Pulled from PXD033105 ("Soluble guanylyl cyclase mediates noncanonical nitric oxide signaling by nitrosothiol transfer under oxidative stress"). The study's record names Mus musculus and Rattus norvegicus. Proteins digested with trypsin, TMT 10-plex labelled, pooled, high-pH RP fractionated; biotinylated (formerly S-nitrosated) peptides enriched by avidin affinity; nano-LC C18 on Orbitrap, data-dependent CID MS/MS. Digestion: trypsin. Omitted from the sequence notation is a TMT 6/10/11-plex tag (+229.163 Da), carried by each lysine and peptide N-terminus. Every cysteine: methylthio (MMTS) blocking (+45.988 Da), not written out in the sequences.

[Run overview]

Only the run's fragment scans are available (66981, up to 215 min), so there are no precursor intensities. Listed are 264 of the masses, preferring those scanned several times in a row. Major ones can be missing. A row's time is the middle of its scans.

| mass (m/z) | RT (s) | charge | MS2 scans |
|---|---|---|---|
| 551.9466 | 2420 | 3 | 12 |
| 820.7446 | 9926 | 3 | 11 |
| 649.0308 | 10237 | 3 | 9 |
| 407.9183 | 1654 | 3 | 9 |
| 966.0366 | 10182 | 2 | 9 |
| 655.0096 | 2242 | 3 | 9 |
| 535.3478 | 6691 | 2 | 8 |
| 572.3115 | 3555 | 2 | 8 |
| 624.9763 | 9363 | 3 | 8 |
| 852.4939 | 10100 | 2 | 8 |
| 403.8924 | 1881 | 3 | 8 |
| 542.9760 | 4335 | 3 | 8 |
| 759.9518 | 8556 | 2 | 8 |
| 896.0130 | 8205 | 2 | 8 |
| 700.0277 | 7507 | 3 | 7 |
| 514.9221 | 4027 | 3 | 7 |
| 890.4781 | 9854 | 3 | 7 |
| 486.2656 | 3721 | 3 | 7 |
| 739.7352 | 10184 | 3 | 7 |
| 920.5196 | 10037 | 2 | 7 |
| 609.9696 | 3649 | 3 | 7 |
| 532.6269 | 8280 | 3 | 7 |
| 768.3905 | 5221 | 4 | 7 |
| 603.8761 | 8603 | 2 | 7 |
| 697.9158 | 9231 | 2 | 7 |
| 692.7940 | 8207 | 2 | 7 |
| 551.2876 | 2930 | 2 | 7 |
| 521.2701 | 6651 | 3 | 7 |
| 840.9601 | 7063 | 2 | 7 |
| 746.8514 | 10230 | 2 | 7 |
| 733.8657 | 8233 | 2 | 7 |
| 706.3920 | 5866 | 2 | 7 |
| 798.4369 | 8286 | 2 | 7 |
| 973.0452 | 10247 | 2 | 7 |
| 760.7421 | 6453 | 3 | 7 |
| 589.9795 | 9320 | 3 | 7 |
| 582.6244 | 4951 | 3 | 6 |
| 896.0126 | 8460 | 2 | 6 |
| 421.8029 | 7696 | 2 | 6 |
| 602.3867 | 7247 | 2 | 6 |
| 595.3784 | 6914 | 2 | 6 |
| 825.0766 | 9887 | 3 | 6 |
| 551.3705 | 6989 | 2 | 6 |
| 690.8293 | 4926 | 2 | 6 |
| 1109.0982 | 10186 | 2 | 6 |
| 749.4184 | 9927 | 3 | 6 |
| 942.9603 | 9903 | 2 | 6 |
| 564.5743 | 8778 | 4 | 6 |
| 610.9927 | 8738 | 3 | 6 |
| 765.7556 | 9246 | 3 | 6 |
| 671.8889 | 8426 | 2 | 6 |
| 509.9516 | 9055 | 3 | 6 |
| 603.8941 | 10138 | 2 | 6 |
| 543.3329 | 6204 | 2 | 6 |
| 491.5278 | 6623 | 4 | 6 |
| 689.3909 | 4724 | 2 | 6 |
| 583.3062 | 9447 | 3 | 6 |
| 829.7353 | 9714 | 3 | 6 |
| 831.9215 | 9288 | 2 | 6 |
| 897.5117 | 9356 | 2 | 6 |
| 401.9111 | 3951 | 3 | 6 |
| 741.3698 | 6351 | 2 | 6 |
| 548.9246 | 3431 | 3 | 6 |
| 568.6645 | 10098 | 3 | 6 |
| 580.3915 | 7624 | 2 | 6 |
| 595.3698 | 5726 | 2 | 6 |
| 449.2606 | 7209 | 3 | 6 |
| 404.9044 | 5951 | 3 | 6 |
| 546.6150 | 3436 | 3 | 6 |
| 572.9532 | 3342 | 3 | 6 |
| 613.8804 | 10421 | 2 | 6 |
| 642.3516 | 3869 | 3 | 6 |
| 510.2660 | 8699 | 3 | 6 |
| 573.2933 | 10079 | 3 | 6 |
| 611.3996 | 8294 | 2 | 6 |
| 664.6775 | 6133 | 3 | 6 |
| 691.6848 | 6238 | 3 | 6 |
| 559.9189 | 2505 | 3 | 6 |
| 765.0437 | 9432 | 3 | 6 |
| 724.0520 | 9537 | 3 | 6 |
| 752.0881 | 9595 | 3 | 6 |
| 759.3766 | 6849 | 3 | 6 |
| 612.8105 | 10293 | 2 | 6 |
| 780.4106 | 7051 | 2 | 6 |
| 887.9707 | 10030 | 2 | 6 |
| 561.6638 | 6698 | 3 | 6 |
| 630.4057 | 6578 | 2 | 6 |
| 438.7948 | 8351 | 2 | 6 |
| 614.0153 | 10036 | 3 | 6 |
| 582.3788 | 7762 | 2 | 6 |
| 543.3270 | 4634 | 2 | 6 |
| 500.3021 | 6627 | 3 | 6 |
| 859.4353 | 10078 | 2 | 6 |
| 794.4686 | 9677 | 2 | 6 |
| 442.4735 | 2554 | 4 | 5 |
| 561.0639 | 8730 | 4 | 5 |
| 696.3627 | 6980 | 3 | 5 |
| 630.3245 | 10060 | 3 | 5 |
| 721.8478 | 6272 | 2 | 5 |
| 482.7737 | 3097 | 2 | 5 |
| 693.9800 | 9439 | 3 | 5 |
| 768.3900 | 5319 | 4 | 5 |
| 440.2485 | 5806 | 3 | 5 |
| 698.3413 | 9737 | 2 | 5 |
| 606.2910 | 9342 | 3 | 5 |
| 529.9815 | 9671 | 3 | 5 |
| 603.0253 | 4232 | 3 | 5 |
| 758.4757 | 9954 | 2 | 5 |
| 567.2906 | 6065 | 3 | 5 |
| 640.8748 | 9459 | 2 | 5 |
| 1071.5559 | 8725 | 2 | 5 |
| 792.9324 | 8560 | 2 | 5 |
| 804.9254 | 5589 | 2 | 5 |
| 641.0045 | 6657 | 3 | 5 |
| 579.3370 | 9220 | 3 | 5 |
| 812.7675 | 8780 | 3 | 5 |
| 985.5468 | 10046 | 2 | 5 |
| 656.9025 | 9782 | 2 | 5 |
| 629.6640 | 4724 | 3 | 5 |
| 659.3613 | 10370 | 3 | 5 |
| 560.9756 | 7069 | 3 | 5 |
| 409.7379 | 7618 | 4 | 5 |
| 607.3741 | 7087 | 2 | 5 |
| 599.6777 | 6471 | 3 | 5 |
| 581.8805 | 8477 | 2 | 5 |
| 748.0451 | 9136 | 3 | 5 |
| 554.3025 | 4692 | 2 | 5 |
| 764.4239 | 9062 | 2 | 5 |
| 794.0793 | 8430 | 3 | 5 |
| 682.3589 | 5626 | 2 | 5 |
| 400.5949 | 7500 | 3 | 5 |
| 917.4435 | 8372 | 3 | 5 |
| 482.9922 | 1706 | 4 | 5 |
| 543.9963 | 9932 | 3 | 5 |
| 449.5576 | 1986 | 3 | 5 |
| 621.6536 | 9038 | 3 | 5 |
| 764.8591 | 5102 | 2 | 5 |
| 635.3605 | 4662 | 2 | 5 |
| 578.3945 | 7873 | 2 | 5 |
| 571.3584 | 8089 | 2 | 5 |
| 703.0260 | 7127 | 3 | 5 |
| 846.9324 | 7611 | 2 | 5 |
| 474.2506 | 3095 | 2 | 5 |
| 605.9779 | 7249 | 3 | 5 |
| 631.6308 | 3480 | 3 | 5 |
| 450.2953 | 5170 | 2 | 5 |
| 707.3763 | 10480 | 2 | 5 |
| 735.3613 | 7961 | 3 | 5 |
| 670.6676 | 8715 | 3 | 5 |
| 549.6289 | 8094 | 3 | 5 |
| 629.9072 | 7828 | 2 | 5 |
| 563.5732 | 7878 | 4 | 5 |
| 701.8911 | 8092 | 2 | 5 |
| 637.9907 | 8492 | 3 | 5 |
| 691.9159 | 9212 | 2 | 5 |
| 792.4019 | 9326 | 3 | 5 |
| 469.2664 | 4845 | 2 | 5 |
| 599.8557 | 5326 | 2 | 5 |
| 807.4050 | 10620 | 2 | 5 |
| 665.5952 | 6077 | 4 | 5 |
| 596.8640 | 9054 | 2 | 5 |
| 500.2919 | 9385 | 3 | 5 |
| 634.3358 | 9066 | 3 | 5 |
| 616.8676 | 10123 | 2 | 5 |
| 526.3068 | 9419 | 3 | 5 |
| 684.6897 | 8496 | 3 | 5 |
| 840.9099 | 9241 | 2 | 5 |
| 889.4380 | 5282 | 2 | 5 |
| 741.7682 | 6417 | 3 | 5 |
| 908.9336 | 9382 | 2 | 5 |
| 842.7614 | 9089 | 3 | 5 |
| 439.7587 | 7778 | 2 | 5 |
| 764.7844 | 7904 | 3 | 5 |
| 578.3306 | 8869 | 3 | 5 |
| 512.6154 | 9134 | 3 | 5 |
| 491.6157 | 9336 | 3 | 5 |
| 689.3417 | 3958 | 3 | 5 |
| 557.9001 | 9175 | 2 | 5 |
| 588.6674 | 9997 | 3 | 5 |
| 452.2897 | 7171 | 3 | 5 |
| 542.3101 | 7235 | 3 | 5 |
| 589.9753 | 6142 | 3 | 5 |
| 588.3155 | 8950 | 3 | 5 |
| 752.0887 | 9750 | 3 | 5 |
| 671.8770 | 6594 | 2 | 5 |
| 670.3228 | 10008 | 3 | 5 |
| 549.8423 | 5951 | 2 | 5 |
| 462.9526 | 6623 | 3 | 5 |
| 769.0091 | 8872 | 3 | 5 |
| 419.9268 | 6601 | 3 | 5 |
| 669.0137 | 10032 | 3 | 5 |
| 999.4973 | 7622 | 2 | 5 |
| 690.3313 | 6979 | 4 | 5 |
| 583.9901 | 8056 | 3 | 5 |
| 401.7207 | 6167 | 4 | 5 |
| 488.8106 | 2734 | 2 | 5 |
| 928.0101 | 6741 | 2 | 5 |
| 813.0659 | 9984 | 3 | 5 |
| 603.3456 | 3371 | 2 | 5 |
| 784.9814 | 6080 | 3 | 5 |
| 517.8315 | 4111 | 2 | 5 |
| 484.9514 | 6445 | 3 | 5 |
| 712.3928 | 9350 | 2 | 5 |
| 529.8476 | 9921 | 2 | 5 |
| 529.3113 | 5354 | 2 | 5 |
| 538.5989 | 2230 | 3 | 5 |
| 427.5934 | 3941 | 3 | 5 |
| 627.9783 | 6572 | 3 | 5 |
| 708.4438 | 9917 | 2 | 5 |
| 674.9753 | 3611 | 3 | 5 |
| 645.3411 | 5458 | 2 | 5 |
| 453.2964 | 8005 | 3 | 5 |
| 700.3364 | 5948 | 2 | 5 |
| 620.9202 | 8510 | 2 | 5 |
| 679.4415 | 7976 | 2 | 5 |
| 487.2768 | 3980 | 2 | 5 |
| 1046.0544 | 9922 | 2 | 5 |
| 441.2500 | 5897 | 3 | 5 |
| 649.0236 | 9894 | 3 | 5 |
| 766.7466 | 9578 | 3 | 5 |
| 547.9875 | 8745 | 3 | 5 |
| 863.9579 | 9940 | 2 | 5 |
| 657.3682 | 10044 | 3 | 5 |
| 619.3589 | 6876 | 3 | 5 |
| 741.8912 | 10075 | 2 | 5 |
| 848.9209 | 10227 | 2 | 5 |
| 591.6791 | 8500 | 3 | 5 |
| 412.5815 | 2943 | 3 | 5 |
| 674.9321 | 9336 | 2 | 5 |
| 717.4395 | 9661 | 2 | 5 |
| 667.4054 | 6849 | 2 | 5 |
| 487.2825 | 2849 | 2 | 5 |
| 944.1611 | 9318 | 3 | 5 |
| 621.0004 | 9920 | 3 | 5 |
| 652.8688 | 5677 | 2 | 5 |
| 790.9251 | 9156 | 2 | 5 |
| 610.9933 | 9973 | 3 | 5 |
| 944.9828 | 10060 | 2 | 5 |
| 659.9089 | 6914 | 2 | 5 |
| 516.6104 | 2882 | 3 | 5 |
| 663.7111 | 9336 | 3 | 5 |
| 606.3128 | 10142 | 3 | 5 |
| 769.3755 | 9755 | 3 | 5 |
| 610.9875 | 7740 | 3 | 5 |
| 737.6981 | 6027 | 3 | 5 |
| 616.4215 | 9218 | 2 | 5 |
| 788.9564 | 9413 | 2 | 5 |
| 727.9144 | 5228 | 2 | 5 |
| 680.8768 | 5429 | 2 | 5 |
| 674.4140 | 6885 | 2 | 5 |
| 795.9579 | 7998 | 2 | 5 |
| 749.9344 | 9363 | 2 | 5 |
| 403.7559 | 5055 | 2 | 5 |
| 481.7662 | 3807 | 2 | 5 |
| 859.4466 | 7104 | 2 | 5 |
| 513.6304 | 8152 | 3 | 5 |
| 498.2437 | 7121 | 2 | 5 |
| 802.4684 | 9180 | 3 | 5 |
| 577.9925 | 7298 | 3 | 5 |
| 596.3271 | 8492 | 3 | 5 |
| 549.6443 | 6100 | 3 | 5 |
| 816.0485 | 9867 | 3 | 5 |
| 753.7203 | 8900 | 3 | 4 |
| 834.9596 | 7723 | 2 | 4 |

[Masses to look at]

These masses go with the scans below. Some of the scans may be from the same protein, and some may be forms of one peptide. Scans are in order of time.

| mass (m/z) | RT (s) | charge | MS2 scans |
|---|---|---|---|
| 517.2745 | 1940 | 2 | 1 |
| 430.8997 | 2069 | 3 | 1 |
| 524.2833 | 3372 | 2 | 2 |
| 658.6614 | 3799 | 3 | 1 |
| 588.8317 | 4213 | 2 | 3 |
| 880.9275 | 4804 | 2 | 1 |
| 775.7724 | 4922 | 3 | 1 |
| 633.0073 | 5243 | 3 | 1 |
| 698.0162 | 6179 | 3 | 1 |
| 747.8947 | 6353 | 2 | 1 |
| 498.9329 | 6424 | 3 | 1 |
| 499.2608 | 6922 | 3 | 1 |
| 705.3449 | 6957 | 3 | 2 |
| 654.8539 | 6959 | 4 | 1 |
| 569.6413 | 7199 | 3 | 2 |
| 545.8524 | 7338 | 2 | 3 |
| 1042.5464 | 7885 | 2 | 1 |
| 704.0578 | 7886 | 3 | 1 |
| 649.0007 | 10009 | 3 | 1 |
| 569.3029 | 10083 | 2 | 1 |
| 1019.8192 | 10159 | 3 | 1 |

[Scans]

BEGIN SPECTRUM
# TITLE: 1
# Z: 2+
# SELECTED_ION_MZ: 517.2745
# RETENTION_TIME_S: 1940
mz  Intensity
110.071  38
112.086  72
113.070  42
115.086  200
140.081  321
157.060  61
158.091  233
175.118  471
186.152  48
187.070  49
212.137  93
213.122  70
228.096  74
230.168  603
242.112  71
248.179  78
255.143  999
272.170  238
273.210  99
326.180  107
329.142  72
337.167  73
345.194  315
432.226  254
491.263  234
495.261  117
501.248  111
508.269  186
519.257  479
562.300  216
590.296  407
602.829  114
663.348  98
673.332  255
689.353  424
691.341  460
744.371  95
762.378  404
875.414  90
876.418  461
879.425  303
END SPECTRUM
Proposed peptide: DSSATAPR
Probability: 99%
Close rivals: none found
Explained peaks:
- 175.12: y_1 +R
- 272.17: y_2 +P
- 689.35: y_7
- 345.19: b_1 +D
- 432.23: b_2 +S
- 519.26: b_3 +S
- 590.30: b_4 +A
- 691.34: b_5 +T
- 762.38: b_6 +A
- 158.09: y_1-NH3
- 255.14: y_2-NH3
- 326.18: y_3-NH3
- 501.25: b_3-H2O
- 673.33: b_5-H2O
- 744.37: b_6-H2O
- 491.26: a_3
- 562.30: a_4
- 663.35: a_5
- 508.27: parent-H2O++
- 112.09: imm(R-NH3)
- 230.17: whole tag

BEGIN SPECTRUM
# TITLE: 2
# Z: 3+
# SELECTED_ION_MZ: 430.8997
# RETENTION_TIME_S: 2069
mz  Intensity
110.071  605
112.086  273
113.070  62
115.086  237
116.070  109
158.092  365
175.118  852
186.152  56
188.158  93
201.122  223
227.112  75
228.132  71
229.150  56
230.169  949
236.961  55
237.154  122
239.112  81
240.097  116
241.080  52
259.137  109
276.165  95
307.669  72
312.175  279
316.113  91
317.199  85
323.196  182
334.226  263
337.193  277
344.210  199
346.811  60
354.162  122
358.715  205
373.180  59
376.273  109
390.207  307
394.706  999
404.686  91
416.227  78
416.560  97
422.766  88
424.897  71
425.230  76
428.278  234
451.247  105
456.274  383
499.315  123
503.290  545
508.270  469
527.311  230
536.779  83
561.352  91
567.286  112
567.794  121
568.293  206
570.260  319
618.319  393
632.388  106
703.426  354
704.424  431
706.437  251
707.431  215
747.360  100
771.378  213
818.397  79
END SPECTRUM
Proposed peptide: SRAEDLNTR
Probability: 99%
Close rivals: none found
Explained peaks:
- 175.12: y_1 +R
- 276.17: y_2 +T
- 390.21: y_3 +N
- 503.29: y_4 +L
- 618.32: y_5 +D
- 747.36: y_6 +E
- 818.40: y_7 +A
- 317.20: b_1 +S
- 237.15: b_2++ +R
- 337.19: b_4++ +AE
- 394.71: b_5++ +D
- 451.25: b_6++ +L
- 508.27: b_7++ +N
- 158.09: y_1-NH3
- 259.14: y_2-NH3
- 373.18: y_3-NH3
- 456.27: b_2-NH3
- 527.31: b_3-NH3
- 771.38: b_5-NH3
- 424.90: parent-H2O+++
- 425.23: parent-NH3+++
- 228.13: int. LN
- 316.11: int. AED
- 112.09: imm(R-NH3)
- 230.17: whole tag

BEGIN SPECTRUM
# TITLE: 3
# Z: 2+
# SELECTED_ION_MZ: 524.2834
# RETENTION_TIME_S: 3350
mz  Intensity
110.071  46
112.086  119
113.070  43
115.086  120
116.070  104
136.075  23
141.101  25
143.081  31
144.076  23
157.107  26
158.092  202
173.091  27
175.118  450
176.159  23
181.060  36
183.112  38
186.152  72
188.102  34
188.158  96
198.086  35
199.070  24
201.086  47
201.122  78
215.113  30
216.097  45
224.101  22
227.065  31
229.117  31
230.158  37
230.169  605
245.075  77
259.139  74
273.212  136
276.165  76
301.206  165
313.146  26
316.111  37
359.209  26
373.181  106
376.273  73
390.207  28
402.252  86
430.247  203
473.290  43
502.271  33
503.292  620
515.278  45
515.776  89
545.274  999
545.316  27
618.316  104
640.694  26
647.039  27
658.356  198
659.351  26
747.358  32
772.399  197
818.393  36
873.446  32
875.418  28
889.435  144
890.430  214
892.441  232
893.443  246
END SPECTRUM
Compared with scan 2, the neutral mass is about 243.13 Da lighter. Shared peaks include scan 2's y_1, y_2, y_3, y_4, y_5 and y_6.
Proposed peptide: AEDLNTR
Probability: 99%
Close rivals: none found
Explained peaks:
- 175.12: y_1 +R
- 276.17: y_2 +T
- 390.21: y_3 +N
- 503.29: y_4 +L
- 618.32: y_5 +D
- 747.36: y_6 +E
- 301.21: b_1 +A
- 430.25: b_2 +E
- 545.27: b_3 +D
- 658.36: b_4 +L
- 772.40: b_5 +N
- 873.45: b_6 +T
- 157.11: y_1-H2O
- 158.09: y_1-NH3
- 259.14: y_2-NH3
- 373.18: y_3-NH3
- 273.21: a_1
- 402.25: a_2
- 515.28: parent-H2O++
- 188.10: int. NT-CO
- 198.09: int. NT-H2O
- 201.12: int. DL-CO
- 216.10: int. NT
- 227.07: int. ED-H2O
- 229.12: int. DL
- 245.08: int. ED
- 112.09: imm(R-NH3)
- 230.17: whole tag

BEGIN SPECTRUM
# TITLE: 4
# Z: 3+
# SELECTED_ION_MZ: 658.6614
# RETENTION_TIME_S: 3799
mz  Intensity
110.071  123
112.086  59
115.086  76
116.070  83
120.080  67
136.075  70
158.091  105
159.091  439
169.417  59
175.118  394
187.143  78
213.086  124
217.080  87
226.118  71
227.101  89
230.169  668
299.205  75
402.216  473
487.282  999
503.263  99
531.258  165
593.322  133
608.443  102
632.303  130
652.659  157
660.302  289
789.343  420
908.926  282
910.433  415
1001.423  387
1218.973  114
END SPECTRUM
Proposed peptide: GDEEEPDSAPEKGR
Probability: 90%
Close rivals: none found
Explained peaks:
- 175.12: y_1 +R
- 487.28: y_7++
- 593.32: y_9++ +PD
- 402.22: b_2 +GD
- 531.26: b_3 +E
- 660.30: b_4 +E
- 789.34: b_5 +E
- 1001.42: b_7 +PD
- 158.09: y_1-NH3
- 503.26: a_3
- 632.30: a_4
- 652.66: parent-H2O+++
- 213.09: int. PD
- 227.10: int. EP
- 112.09: imm(R-NH3)
- 230.17: whole tag

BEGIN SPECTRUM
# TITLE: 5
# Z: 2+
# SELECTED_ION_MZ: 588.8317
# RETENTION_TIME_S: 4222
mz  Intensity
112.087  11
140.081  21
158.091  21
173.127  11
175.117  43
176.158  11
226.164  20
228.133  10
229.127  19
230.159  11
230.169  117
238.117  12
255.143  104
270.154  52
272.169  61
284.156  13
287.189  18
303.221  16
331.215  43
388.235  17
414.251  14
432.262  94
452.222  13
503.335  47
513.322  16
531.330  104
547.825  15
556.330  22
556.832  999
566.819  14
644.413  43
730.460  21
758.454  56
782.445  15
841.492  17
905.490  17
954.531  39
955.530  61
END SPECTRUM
Proposed peptide: TTVINM(ox)PR
Probability: 99%
Close rivals: none found
Explained peaks:
- 175.12: y_1 +R
- 272.17: y_2 +P
- 331.22: b_1 +T
- 432.26: b_2 +T
- 531.33: b_3 +V
- 644.41: b_4 +I
- 758.45: b_5 +N
- 905.49: b_6 +M(ox)
- 158.09: y_1-NH3
- 255.14: y_2-NH3
- 782.45: y_7-CH4SO
- 414.25: b_2-H2O
- 513.32: b_3-H2O
- 841.49: b_6-CH4SO
- 303.22: a_1
- 503.34: a_3
- 730.46: a_5
- 556.83: parent-CH4SO++
- 112.09: imm(R-NH3)
- 230.17: whole tag

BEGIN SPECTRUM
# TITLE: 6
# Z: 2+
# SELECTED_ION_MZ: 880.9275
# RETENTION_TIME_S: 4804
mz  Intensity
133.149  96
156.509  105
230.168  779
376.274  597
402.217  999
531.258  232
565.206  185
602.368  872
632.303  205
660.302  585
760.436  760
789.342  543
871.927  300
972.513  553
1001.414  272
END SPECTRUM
Relative to scan 4, this peptide measures about 213.12 Da lighter. The peaks in common include scan 4's b_2, b_3, b_4, b_5 and b_7.
Proposed peptide: GDEEEPDSAPEK
Probability: 99%
Close rivals: none found
Explained peaks:
- 376.27: y_1 +K
- 602.37: y_3 +PE
- 760.44: y_5 +SA
- 972.51: y_7 +PD
- 402.22: b_2 +GD
- 531.26: b_3 +E
- 660.30: b_4 +E
- 789.34: b_5 +E
- 1001.41: b_7 +PD
- 632.30: a_4
- 871.93: parent-H2O++
- 230.17: whole tag

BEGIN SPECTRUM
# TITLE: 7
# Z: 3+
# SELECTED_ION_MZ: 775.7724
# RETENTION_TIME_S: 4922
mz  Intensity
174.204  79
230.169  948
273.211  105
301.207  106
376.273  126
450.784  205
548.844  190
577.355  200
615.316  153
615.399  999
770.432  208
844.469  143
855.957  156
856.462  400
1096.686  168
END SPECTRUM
Proposed peptide: AKQNPVGPGSSGGDPAAK
Probability: 90%
Close rivals: none found
Explained peaks:
- 376.27: y_1 +K
- 615.40: y_4 +PAA
- 844.47: y_7 +GGD
- 615.32: y_12++
- 301.21: b_1 +A
- 450.78: b_4++ +KQN
- 1096.69: b_6 +PV
- 548.84: b_6++
- 577.36: b_7++ +G
- 855.96: b_14++
- 273.21: a_1
- 230.17: whole tag

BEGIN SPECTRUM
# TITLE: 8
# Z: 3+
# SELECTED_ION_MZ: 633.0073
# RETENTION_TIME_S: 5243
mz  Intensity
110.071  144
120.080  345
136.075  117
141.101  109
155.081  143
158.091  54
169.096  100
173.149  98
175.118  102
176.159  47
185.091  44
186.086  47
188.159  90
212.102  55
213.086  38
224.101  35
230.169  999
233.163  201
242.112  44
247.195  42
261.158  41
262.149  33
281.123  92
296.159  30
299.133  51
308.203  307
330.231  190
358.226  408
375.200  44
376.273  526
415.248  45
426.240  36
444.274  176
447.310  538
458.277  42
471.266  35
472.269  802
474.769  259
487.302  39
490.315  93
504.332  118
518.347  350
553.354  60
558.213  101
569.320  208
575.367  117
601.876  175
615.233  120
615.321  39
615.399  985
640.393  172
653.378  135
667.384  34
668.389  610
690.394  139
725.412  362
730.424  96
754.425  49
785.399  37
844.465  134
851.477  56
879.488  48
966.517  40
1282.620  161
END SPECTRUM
Compared with scan 7, this peptide measures about 428.30 Da lighter. Shared peaks include scan 7's y_1, y_4, y_7 and y_12++. Shifted by that mass: scan 7's b_6 to 668.39 (b_4 here).
Proposed peptide: QNPVGPGSSGGDPAAK
Probability: 99%
Close rivals: none found
Explained peaks:
- 376.27: y_1 +K
- 447.31: y_2 +A
- 518.35: y_3 +A
- 615.40: y_4 +P
- 308.20: y_4++
- 730.42: y_5 +D
- 844.47: y_7 +GG
- 615.32: y_12++
- 358.23: b_1 +Q
- 472.27: b_2 +N
- 569.32: b_3 +P
- 668.39: b_4 +V
- 725.41: b_5 +G
- 879.49: b_7 +PG
- 966.52: b_8 +S
- 1282.62: b_12
- 330.23: a_1
- 444.27: a_2
- 640.39: a_4
- 141.10: int. PA-CO
- 155.08: int. GP
- 169.10: int. PA
- 185.09: int. DP-CO
- 212.10: int. NP
- 213.09: int. DP
- 224.10: int. PGS-H2O
- 242.11: int. PGS
- 299.13: int. GPGS
- 230.17: whole tag

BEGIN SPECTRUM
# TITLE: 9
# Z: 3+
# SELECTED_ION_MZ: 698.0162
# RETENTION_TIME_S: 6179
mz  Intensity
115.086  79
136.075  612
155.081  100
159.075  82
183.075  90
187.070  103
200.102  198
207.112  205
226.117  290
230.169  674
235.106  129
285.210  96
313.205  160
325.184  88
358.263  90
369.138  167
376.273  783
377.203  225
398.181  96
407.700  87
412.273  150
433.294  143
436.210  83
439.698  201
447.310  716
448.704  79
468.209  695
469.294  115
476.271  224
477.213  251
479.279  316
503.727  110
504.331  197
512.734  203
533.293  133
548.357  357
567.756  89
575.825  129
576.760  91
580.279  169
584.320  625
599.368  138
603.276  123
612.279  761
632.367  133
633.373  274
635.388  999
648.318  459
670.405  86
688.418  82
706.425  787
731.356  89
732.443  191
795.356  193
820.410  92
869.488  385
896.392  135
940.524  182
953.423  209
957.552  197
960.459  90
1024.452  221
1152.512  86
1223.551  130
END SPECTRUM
Proposed peptide: M(ox)VGDM(ox)TGAQAYASTAK
Probability: 99%
Close rivals: none found
Explained peaks:
- 376.27: y_1 +K
- 447.31: y_2 +A
- 548.36: y_3 +T
- 635.39: y_4 +S
- 706.43: y_5 +A
- 869.49: y_6 +Y
- 940.52: y_7 +A
- 377.20: b_1 +M(ox)
- 476.27: b_2 +V
- 533.29: b_3 +G
- 648.32: b_4 +D
- 795.36: b_5 +M(ox)
- 896.39: b_6 +T
- 953.42: b_7 +G
- 1024.45: b_8 +A
- 1152.51: b_9 +Q
- 1223.55: b_10 +A
- 358.26: y_1-H2O
- 688.42: y_5-H2O
- 412.27: b_2-CH4SO
- 469.29: b_3-CH4SO
- 584.32: b_4-CH4SO
- 731.36: b_5-CH4SO
- 960.46: b_8-CH4SO
- 159.08: int. TG
- 200.10: int. AQ
- 207.11: int. AY-CO
- 235.11: int. AY
- 136.08: imm(Y)
- 230.17: whole tag

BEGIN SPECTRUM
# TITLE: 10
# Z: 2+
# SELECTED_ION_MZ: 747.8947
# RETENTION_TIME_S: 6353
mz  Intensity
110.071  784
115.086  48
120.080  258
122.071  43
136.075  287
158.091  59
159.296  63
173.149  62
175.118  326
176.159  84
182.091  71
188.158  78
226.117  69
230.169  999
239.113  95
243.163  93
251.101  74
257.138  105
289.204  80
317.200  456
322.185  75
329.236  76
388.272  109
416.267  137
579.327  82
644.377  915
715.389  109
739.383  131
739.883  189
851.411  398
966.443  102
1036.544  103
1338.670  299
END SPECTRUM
Proposed peptide: SVIDYQTHFR
Probability: 99%
Close rivals: none found
Explained peaks:
- 175.12: y_1 +R
- 322.19: y_2 +F
- 851.41: y_6
- 966.44: y_7 +D
- 317.20: b_1 +S
- 416.27: b_2 +V
- 644.38: b_4 +ID
- 1036.54: b_7 +YQT
- 158.09: y_1-NH3
- 289.20: a_1
- 388.27: a_2
- 739.38: parent-NH3++
- 239.11: int. TH
- 110.07: imm(H)
- 120.08: imm(F)
- 136.08: imm(Y)
- 230.17: whole tag
- 739.88: parent-NH3++ isotope

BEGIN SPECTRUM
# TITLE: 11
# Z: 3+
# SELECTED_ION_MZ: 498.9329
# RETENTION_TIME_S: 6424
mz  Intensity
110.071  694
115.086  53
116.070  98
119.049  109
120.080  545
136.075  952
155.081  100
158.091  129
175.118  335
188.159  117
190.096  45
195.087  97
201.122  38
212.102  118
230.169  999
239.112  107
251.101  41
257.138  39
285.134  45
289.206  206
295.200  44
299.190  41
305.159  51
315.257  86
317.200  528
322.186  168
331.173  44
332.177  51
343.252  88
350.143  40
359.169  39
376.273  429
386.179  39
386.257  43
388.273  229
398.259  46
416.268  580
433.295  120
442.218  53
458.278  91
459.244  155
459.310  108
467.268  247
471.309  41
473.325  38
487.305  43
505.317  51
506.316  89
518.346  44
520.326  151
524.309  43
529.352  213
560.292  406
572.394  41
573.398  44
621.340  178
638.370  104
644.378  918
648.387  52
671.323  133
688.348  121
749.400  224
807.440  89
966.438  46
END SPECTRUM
Same neutral mass as scan 10, in a different charge state. Recurring here: scan 10's b_1, b_2, b_4, y_1, y_2 and y_7.
Proposed peptide: SVIDYQTHFR
Probability: 99%
Close rivals: none found
Explained peaks:
- 175.12: y_1 +R
- 322.19: y_2 +F
- 459.24: y_3 +H
- 560.29: y_4 +T
- 688.35: y_5 +Q
- 966.44: y_7 +DY
- 317.20: b_1 +S
- 416.27: b_2 +V
- 529.35: b_3 +I
- 644.38: b_4 +D
- 807.44: b_5 +Y
- 158.09: y_1-NH3
- 305.16: y_2-NH3
- 442.22: y_3-NH3
- 671.32: y_5-NH3
- 398.26: b_2-H2O
- 289.21: a_1
- 388.27: a_2
- 239.11: int. TH
- 257.14: int. HF-CO
- 285.13: int. HF
- 386.18: int. THF
- 110.07: imm(H)
- 120.08: imm(F)
- 136.08: imm(Y)
- 230.17: whole tag

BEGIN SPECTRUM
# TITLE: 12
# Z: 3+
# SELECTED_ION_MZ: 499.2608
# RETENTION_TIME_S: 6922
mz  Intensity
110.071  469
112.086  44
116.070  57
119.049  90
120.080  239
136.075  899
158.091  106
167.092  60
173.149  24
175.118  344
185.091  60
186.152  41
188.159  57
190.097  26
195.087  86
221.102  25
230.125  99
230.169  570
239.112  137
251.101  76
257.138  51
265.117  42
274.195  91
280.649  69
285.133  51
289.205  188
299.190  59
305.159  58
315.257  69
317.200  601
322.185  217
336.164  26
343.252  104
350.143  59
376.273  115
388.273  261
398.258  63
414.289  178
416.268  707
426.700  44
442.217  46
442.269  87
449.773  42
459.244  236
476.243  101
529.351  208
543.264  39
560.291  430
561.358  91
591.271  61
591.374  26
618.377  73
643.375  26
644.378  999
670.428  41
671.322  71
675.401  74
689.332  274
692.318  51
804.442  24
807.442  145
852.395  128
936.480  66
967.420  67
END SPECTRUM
Compared with scan 11, this peptide measures about 0.98 Da heavier. Recurring here: that scan's b_2, b_3, b_4, b_5, y_1, y_2, y_3 and y_4. Moved by the same mass: scan 11's y_5 to 689.33, y_7 to 967.42.
Proposed peptide: SVIDYQ(deam)THFR
Probability: 99%
Close rivals: none found
Explained peaks:
- 175.12: y_1 +R
- 322.19: y_2 +F
- 459.24: y_3 +H
- 230.13: y_3++
- 560.29: y_4 +T
- 280.65: y_4++
- 689.33: y_5 +Q(deam)
- 852.40: y_6 +Y
- 426.70: y_6++
- 967.42: y_7 +D
- 317.20: b_1 +S
- 416.27: b_2 +V
- 529.35: b_3 +I
- 644.38: b_4 +D
- 807.44: b_5 +Y
- 936.48: b_6 +Q(deam)
- 158.09: y_1-NH3
- 305.16: y_2-NH3
- 442.22: y_3-NH3
- 543.26: y_4-NH3
- 671.32: y_5-H2O
- 336.16: y_5-H2O++
- 398.26: b_2-H2O
- 289.21: a_1
- 388.27: a_2
- 221.10: int. TH-H2O
- 239.11: int. TH
- 257.14: int. HF-CO
- 285.13: int. HF
- 110.07: imm(H)
- 112.09: imm(R-NH3)
- 120.08: imm(F)
- 136.08: imm(Y)
- 230.17: whole tag

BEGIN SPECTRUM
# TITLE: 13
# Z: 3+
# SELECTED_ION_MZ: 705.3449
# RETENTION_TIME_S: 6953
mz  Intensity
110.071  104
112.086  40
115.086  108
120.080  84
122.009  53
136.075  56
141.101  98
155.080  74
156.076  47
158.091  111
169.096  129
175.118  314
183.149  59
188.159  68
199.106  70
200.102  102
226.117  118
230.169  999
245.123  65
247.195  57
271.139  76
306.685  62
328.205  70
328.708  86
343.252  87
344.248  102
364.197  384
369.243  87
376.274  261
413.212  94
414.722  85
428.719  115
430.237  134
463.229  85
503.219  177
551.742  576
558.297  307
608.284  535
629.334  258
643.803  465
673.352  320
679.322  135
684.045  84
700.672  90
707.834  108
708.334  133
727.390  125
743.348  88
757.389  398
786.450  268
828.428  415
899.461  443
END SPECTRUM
Proposed peptide: RPEDECPIAAGAAGAPASR
Probability: 99%
Close rivals: none found
Explained peaks:
- 175.12: y_1 +R
- 430.24: y_4 +PAS
- 558.30: y_6 +GA
- 629.33: y_7 +A
- 757.39: y_9 +GA
- 828.43: y_10 +A
- 414.72: y_10++
- 899.46: y_11 +A
- 306.69: b_3++ +RPE
- 727.39: b_4 +D
- 364.20: b_4++
- 428.72: b_5++ +E
- 503.22: b_6++ +C
- 551.74: b_7++ +P
- 608.28: b_8++ +I
- 643.80: b_9++ +A
- 679.32: b_10++ +A
- 707.83: b_11++ +G
- 743.35: b_12++ +A
- 158.09: y_1-NH3
- 245.12: y_2-NH3
- 413.21: y_4-NH3
- 271.14: y_6-NH3++
- 141.10: int. AP-CO
- 169.10: int. AP
- 200.10: int. AAG
- 226.12: int. GAP
- 112.09: imm(R-NH3)
- 230.17: whole tag
- 708.33: b_11++ isotope

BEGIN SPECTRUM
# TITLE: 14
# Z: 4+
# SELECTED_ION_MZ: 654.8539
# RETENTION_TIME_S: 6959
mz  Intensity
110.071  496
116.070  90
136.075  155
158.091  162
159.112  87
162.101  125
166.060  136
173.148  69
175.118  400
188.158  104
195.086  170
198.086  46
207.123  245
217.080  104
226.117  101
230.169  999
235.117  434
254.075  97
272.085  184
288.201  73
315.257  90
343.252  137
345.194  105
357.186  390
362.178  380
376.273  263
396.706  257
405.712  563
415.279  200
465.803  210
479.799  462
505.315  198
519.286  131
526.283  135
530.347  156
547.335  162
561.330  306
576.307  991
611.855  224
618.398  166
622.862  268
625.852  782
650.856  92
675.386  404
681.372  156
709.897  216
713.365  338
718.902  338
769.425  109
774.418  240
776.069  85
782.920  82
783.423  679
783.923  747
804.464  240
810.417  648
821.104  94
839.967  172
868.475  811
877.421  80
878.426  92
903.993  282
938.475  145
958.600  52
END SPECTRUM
Proposed peptide: IKEEYEVSELGAPHGSASVR
Probability: 99%
Close rivals: none found
Explained peaks:
- 175.12: y_1 +R
- 519.29: y_5
- 576.31: y_6 +G
- 713.37: y_7 +H
- 357.19: y_7++
- 810.42: y_8 +P
- 405.71: y_8++
- 938.48: y_10 +GA
- 526.28: y_11++ +L
- 343.25: b_1 +I
- 415.28: b_3++ +KE
- 958.60: b_4 +E
- 479.80: b_4++
- 561.33: b_5++ +Y
- 625.85: b_6++ +E
- 675.39: b_7++ +V
- 718.90: b_8++ +S
- 783.42: b_9++ +E
- 839.97: b_10++ +L
- 868.48: b_11++ +G
- 903.99: b_12++ +A
- 158.09: y_1-NH3
- 396.71: y_8-H2O++
- 709.90: b_8-H2O++
- 774.42: b_9-H2O++
- 315.26: a_1
- 195.09: int. HG
- 207.12: int. PH-CO
- 217.08: int. SE
- 226.12: int. GAP
- 235.12: int. PH
- 110.07: imm(H)
- 136.08: imm(Y)
- 230.17: whole tag
- 783.92: b_9++ isotope

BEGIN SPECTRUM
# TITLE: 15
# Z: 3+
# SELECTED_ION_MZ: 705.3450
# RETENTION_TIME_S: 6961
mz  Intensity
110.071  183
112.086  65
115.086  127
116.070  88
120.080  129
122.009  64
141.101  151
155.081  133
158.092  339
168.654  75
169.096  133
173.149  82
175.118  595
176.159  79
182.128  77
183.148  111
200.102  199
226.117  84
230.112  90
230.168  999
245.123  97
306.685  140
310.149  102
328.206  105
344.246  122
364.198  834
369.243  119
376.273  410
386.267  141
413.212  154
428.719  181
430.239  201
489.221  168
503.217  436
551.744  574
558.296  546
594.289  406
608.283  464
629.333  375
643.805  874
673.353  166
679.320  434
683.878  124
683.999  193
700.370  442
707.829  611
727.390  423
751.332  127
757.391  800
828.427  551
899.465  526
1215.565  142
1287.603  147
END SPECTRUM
The same precursor as scan 13 and at about the same time. The peaks in common include scan 13's b_11++, y_1, y_4, y_6, y_7, y_9, y_10 and y_11.
Proposed peptide: RPEDECPIAAGAAGAPASR
Probability: 99%
Close rivals: none found
Explained peaks:
- 175.12: y_1 +R
- 430.24: y_4 +PAS
- 558.30: y_6 +GA
- 629.33: y_7 +A
- 700.37: y_8 +A
- 757.39: y_9 +G
- 828.43: y_10 +A
- 899.47: y_11 +A
- 386.27: b_1 +R
- 306.69: b_3++ +PE
- 727.39: b_4 +D
- 364.20: b_4++
- 428.72: b_5++ +E
- 503.22: b_6++ +C
- 551.74: b_7++ +P
- 1215.57: b_8 +I
- 608.28: b_8++
- 643.81: b_9++ +A
- 679.32: b_10++ +A
- 707.83: b_11++ +G
- 158.09: y_1-NH3
- 245.12: y_2-NH3
- 413.21: y_4-NH3
- 141.10: int. AP-CO
- 169.10: int. AP
- 200.10: int. AAG
- 226.12: int. GAP
- 112.09: imm(R-NH3)
- 230.17: whole tag

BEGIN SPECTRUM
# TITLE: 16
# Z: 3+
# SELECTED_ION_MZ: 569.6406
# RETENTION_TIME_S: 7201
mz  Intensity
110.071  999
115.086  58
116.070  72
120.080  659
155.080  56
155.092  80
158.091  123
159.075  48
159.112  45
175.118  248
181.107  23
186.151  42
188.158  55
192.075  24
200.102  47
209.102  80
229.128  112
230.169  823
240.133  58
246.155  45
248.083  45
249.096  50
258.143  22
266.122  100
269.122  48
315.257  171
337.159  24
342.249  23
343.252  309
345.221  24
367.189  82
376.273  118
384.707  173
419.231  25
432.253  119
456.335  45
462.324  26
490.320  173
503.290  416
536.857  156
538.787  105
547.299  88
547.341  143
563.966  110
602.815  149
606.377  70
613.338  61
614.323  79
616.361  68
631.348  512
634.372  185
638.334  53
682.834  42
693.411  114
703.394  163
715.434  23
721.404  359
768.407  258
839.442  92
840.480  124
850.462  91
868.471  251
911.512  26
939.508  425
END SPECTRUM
Proposed peptide: LFGSSFAHQASVAR
Probability: 99%
Close rivals: none found
Explained peaks:
- 175.12: y_1 +R
- 246.16: y_2 +A
- 345.22: y_3 +V
- 432.25: y_4 +S
- 503.29: y_5 +A
- 631.35: y_6 +Q
- 768.41: y_7 +H
- 384.71: y_7++
- 839.44: y_8 +A
- 682.83: y_13++
- 343.25: b_1 +L
- 490.32: b_2 +F
- 547.34: b_3 +G
- 634.37: b_4 +S
- 721.40: b_5 +S
- 868.47: b_6 +F
- 939.51: b_7 +A
- 538.79: b_8++ +H
- 602.82: b_9++ +Q
- 638.33: b_10++ +A
- 158.09: y_1-NH3
- 229.13: y_2-NH3
- 613.34: y_6-H2O
- 614.32: y_6-NH3
- 616.36: b_4-H2O
- 703.39: b_5-H2O
- 850.46: b_6-H2O
- 315.26: a_1
- 462.32: a_2
- 606.38: a_4
- 693.41: a_5
- 840.48: a_6
- 911.51: a_7
- 563.97: parent-NH3+++
- 159.08: int. AS
- 181.11: int. AH-CO
- 200.10: int. QA
- 209.10: int. AH
- 240.13: int. ASV-H2O
- 258.14: int. ASV
- 266.12: int. HQ
- 337.16: int. AHQ
- 110.07: imm(H)
- 120.08: imm(F)
- 230.17: whole tag

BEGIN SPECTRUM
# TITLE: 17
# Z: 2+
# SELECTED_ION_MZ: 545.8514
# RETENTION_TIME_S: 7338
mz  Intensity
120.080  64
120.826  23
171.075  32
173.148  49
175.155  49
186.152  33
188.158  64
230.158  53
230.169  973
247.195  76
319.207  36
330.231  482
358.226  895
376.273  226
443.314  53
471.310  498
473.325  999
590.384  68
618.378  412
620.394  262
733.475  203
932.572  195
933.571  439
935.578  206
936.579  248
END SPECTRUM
Proposed peptide: none found

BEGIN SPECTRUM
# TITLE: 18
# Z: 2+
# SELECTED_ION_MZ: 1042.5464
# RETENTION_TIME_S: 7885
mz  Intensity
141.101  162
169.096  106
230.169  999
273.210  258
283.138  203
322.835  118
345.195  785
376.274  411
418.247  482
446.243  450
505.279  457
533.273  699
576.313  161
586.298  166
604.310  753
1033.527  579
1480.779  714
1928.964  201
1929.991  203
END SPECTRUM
Proposed peptide: DTSAPANFASSSTLEK
Probability: 90%
Close rivals: none found
Explained peaks:
- 376.27: y_1 +K
- 1480.78: y_12
- 345.20: b_1 +D
- 446.24: b_2 +T
- 533.27: b_3 +S
- 604.31: b_4 +A
- 586.30: b_4-H2O
- 418.25: a_2
- 505.28: a_3
- 576.31: a_4
- 141.10: int. AP-CO
- 169.10: int. AP
- 283.14: int. PAN
- 230.17: whole tag

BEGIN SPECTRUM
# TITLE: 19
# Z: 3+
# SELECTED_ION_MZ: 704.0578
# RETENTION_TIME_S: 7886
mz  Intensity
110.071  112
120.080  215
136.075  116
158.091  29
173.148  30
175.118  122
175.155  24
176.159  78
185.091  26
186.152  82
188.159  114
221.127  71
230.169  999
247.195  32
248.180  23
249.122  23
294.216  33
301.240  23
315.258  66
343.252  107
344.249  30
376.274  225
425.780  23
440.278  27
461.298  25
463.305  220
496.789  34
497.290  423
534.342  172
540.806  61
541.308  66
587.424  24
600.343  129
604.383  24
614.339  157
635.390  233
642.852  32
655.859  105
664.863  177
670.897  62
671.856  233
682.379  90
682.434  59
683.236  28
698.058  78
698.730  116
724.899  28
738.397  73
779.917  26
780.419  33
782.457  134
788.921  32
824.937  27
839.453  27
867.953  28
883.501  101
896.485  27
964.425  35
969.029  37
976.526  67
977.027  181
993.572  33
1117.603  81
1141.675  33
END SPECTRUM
Proposed peptide: KQYDSFTFTASK
Probability: 99%
Close rivals: none found
Explained peaks:
- 376.27: y_1 +K
- 463.31: y_2 +S
- 534.34: y_3 +A
- 635.39: y_4 +T
- 782.46: y_5 +F
- 883.50: y_6 +T
- 1117.60: y_8 +SF
- 587.42: b_1 +K
- 294.22: b_1++
- 993.57: b_4 +QYD
- 497.29: b_4++
- 540.81: b_5++ +S
- 614.34: b_6++ +F
- 664.86: b_7++ +T
- 738.40: b_8++ +F
- 788.92: b_9++ +T
- 867.95: b_11++ +AS
- 655.86: b_7-H2O++
- 779.92: b_9-H2O++
- 698.06: parent-H2O+++
- 221.13: int. FT-CO
- 249.12: int. FT
- 120.08: imm(F)
- 136.08: imm(Y)
- 230.17: whole tag
- 541.31: b_5++ isotope
- 780.42: b_9-H2O++ isotope

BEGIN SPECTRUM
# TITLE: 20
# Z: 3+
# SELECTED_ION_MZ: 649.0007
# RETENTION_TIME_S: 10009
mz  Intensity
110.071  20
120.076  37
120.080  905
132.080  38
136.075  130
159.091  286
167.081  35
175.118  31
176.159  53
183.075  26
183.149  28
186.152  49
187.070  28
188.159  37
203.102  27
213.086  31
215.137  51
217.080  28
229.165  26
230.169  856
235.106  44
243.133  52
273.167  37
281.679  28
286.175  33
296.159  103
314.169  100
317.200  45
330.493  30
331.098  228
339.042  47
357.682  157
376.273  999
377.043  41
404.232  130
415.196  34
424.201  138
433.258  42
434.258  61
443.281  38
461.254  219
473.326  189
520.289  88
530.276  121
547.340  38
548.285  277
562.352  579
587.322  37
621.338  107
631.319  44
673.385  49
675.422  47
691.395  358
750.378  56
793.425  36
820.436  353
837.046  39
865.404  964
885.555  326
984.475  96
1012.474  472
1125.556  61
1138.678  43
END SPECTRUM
Proposed peptide: SSGSTTDFLEEWK
Probability: 99%
Close rivals: none found
Explained peaks:
- 376.27: y_1 +K
- 562.35: y_2 +W
- 281.68: y_2++
- 691.40: y_3 +E
- 820.44: y_4 +E
- 317.20: b_1 +S
- 404.23: b_2 +S
- 461.25: b_3 +G
- 548.29: b_4 +S
- 750.38: b_6 +TT
- 865.40: b_7 +D
- 1012.47: b_8 +F
- 1125.56: b_9 +L
- 273.17: y_2-NH3++
- 673.39: y_3-H2O
- 530.28: b_4-H2O
- 631.32: b_5-H2O
- 433.26: a_3
- 520.29: a_4
- 984.48: a_8
- 203.10: int. TT
- 215.14: int. LE-CO
- 217.08: int. TD
- 243.13: int. LE
- 120.08: imm(F)
- 159.09: imm(W)
- 230.17: whole tag

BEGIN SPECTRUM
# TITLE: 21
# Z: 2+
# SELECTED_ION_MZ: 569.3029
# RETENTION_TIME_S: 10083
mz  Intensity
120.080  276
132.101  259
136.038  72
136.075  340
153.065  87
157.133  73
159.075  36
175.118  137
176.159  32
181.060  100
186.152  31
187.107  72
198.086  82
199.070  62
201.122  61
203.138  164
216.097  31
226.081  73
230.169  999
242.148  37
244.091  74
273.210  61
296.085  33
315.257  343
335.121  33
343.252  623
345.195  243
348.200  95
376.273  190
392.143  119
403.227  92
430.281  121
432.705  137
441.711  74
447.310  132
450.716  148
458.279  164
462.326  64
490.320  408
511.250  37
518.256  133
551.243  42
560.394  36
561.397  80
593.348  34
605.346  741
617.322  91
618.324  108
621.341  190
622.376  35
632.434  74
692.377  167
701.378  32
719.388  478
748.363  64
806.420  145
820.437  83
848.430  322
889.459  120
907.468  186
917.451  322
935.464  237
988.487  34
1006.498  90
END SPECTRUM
Proposed peptide: IFDNESAI
Probability: 99%
Close rivals: none found
Explained peaks:
- 132.10: y_1 +I
- 203.14: y_2 +A
- 343.25: b_1 +I
- 490.32: b_2 +F
- 605.35: b_3 +D
- 719.39: b_4 +N
- 848.43: b_5 +E
- 935.46: b_6 +S
- 1006.50: b_7 +A
- 701.38: b_4-H2O
- 917.45: b_6-H2O
- 988.49: b_7-H2O
- 315.26: a_1
- 462.33: a_2
- 820.44: a_5
- 907.47: a_6
- 159.08: int. SA
- 216.10: int. NE-CO
- 226.08: int. NE-H2O
- 244.09: int. NE
- 120.08: imm(F)
- 230.17: whole tag

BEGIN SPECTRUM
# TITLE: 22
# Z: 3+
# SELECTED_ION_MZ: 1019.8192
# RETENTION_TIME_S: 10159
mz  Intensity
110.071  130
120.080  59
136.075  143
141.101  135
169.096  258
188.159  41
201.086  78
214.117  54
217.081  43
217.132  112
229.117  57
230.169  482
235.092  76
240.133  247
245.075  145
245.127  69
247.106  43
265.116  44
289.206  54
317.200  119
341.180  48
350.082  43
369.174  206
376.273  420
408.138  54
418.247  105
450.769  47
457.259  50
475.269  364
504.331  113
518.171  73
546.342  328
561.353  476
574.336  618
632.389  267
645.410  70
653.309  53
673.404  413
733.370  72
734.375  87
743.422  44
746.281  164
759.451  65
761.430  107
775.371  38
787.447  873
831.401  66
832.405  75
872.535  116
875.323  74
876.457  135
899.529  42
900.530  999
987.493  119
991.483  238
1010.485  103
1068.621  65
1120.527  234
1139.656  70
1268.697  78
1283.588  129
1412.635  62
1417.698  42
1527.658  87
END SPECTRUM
Proposed peptide: STGVVNIPAAECLDEYEDDEAGQK
Probability: 99%
Close rivals: none found
Explained peaks:
- 376.27: y_1 +K
- 504.33: y_2 +Q
- 561.35: y_3 +G
- 632.39: y_4 +A
- 761.43: y_5 +E
- 876.46: y_6 +D
- 991.48: y_7 +D
- 1120.53: y_8 +E
- 1283.59: y_9 +Y
- 1412.64: y_10 +E
- 1527.66: y_11 +D
- 317.20: b_1 +S
- 418.25: b_2 +T
- 475.27: b_3 +G
- 574.34: b_4 +V
- 673.40: b_5 +V
- 787.45: b_6 +N
- 900.53: b_7 +I
- 1068.62: b_9 +PA
- 1139.66: b_10 +A
- 1268.70: b_11 +E
- 1417.70: b_12 +C
- 743.42: y_5-H2O
- 457.26: b_3-H2O
- 289.21: a_1
- 546.34: a_4
- 645.41: a_5
- 759.45: a_6
- 872.54: a_7
- 141.10: int. PA-CO
- 169.10: int. PA
- 201.09: int. AE
- 214.12: int. VN
- 217.08: int. DE-CO
- 229.12: int. LD
- 240.13: int. PAA
- 245.08: int. DE
- 350.08: int. AEC
- 369.17: int. PAAE
- 408.14: int. DEY
- 518.17: int. PAAEC
- 136.08: imm(Y)
- 230.17: whole tag

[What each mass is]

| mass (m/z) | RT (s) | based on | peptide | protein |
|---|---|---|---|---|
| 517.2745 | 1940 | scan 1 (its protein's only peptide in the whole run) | DSSATAPR | Lox (rests on one peptide) |
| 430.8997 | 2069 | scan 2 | SRAEDLNTR | Tmed7 |
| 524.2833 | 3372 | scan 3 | AEDLNTR | Tmed7 |
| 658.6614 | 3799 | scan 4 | GDEEEPDSAPEKGR | Pawr |
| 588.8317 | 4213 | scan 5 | TTVINM(ox)PR | ifitm3 (or a close relative) |
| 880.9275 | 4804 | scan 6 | GDEEEPDSAPEK | Pawr |
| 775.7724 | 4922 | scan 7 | AKQNPVGPGSSGGDPAAK | Pawr |
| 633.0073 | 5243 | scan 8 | QNPVGPGSSGGDPAAK | Pawr |
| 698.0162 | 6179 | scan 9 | M(ox)VGDM(ox)TGAQAYASTAK | ifitm3 |
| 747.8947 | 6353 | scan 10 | SVIDYQTHFR | Tmed7 |
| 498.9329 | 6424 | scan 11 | SVIDYQTHFR | Tmed7 |
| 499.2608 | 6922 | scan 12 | SVIDYQ(deam)THFR | Tmed7 |
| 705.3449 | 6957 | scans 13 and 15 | RPEDECPIAAGAAGAPASR | Pawr |
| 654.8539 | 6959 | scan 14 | IKEEYEVSELGAPHGSASVR | ifitm3 |
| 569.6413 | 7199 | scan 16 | LFGSSFAHQASVAR | Tpp1 |
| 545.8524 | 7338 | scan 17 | unassigned | - |
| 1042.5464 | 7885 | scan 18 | DTSAPANFASSSTLEK | Pawr |
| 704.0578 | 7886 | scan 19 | KQYDSFTFTASK | Tmed7 |
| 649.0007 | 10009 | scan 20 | SSGSTTDFLEEWK | Pawr |
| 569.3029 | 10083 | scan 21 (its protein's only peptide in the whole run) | IFDNESAI | Lpar6 (rests on one peptide) |
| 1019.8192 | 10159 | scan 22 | STGVVNIPAAECLDEYEDDEAGQK | Pawr |

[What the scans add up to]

- Scans 2, 3, 10, 11, 12 and 19: 4 peptides of Transmembrane emp24 domain-containing protein 7 (Tmed7, D3ZTX0, Rattus norvegicus). These scans cover residues 93-104, 162-171 and 179-187 of its 226 residues.
- Scans 4, 6, 7, 8, 13, 15, 18, 20 and 22: 8 peptides of PRKC apoptosis WT1 regulator protein (Pawr, Q62627, Rattus norvegicus). These scans cover residues 8-20, 28-45, 98-130, 154-177 and 247-262 of its 332 residues.
- Scans 5, 9 and 14: 3 peptides of Interferon-induced transmembrane protein 3 (ifitm3, P26376, Rattus norvegicus). These scans cover residues 23-50 and 89-104 of its 137 residues. 1 of the peptides could also come from a close relative.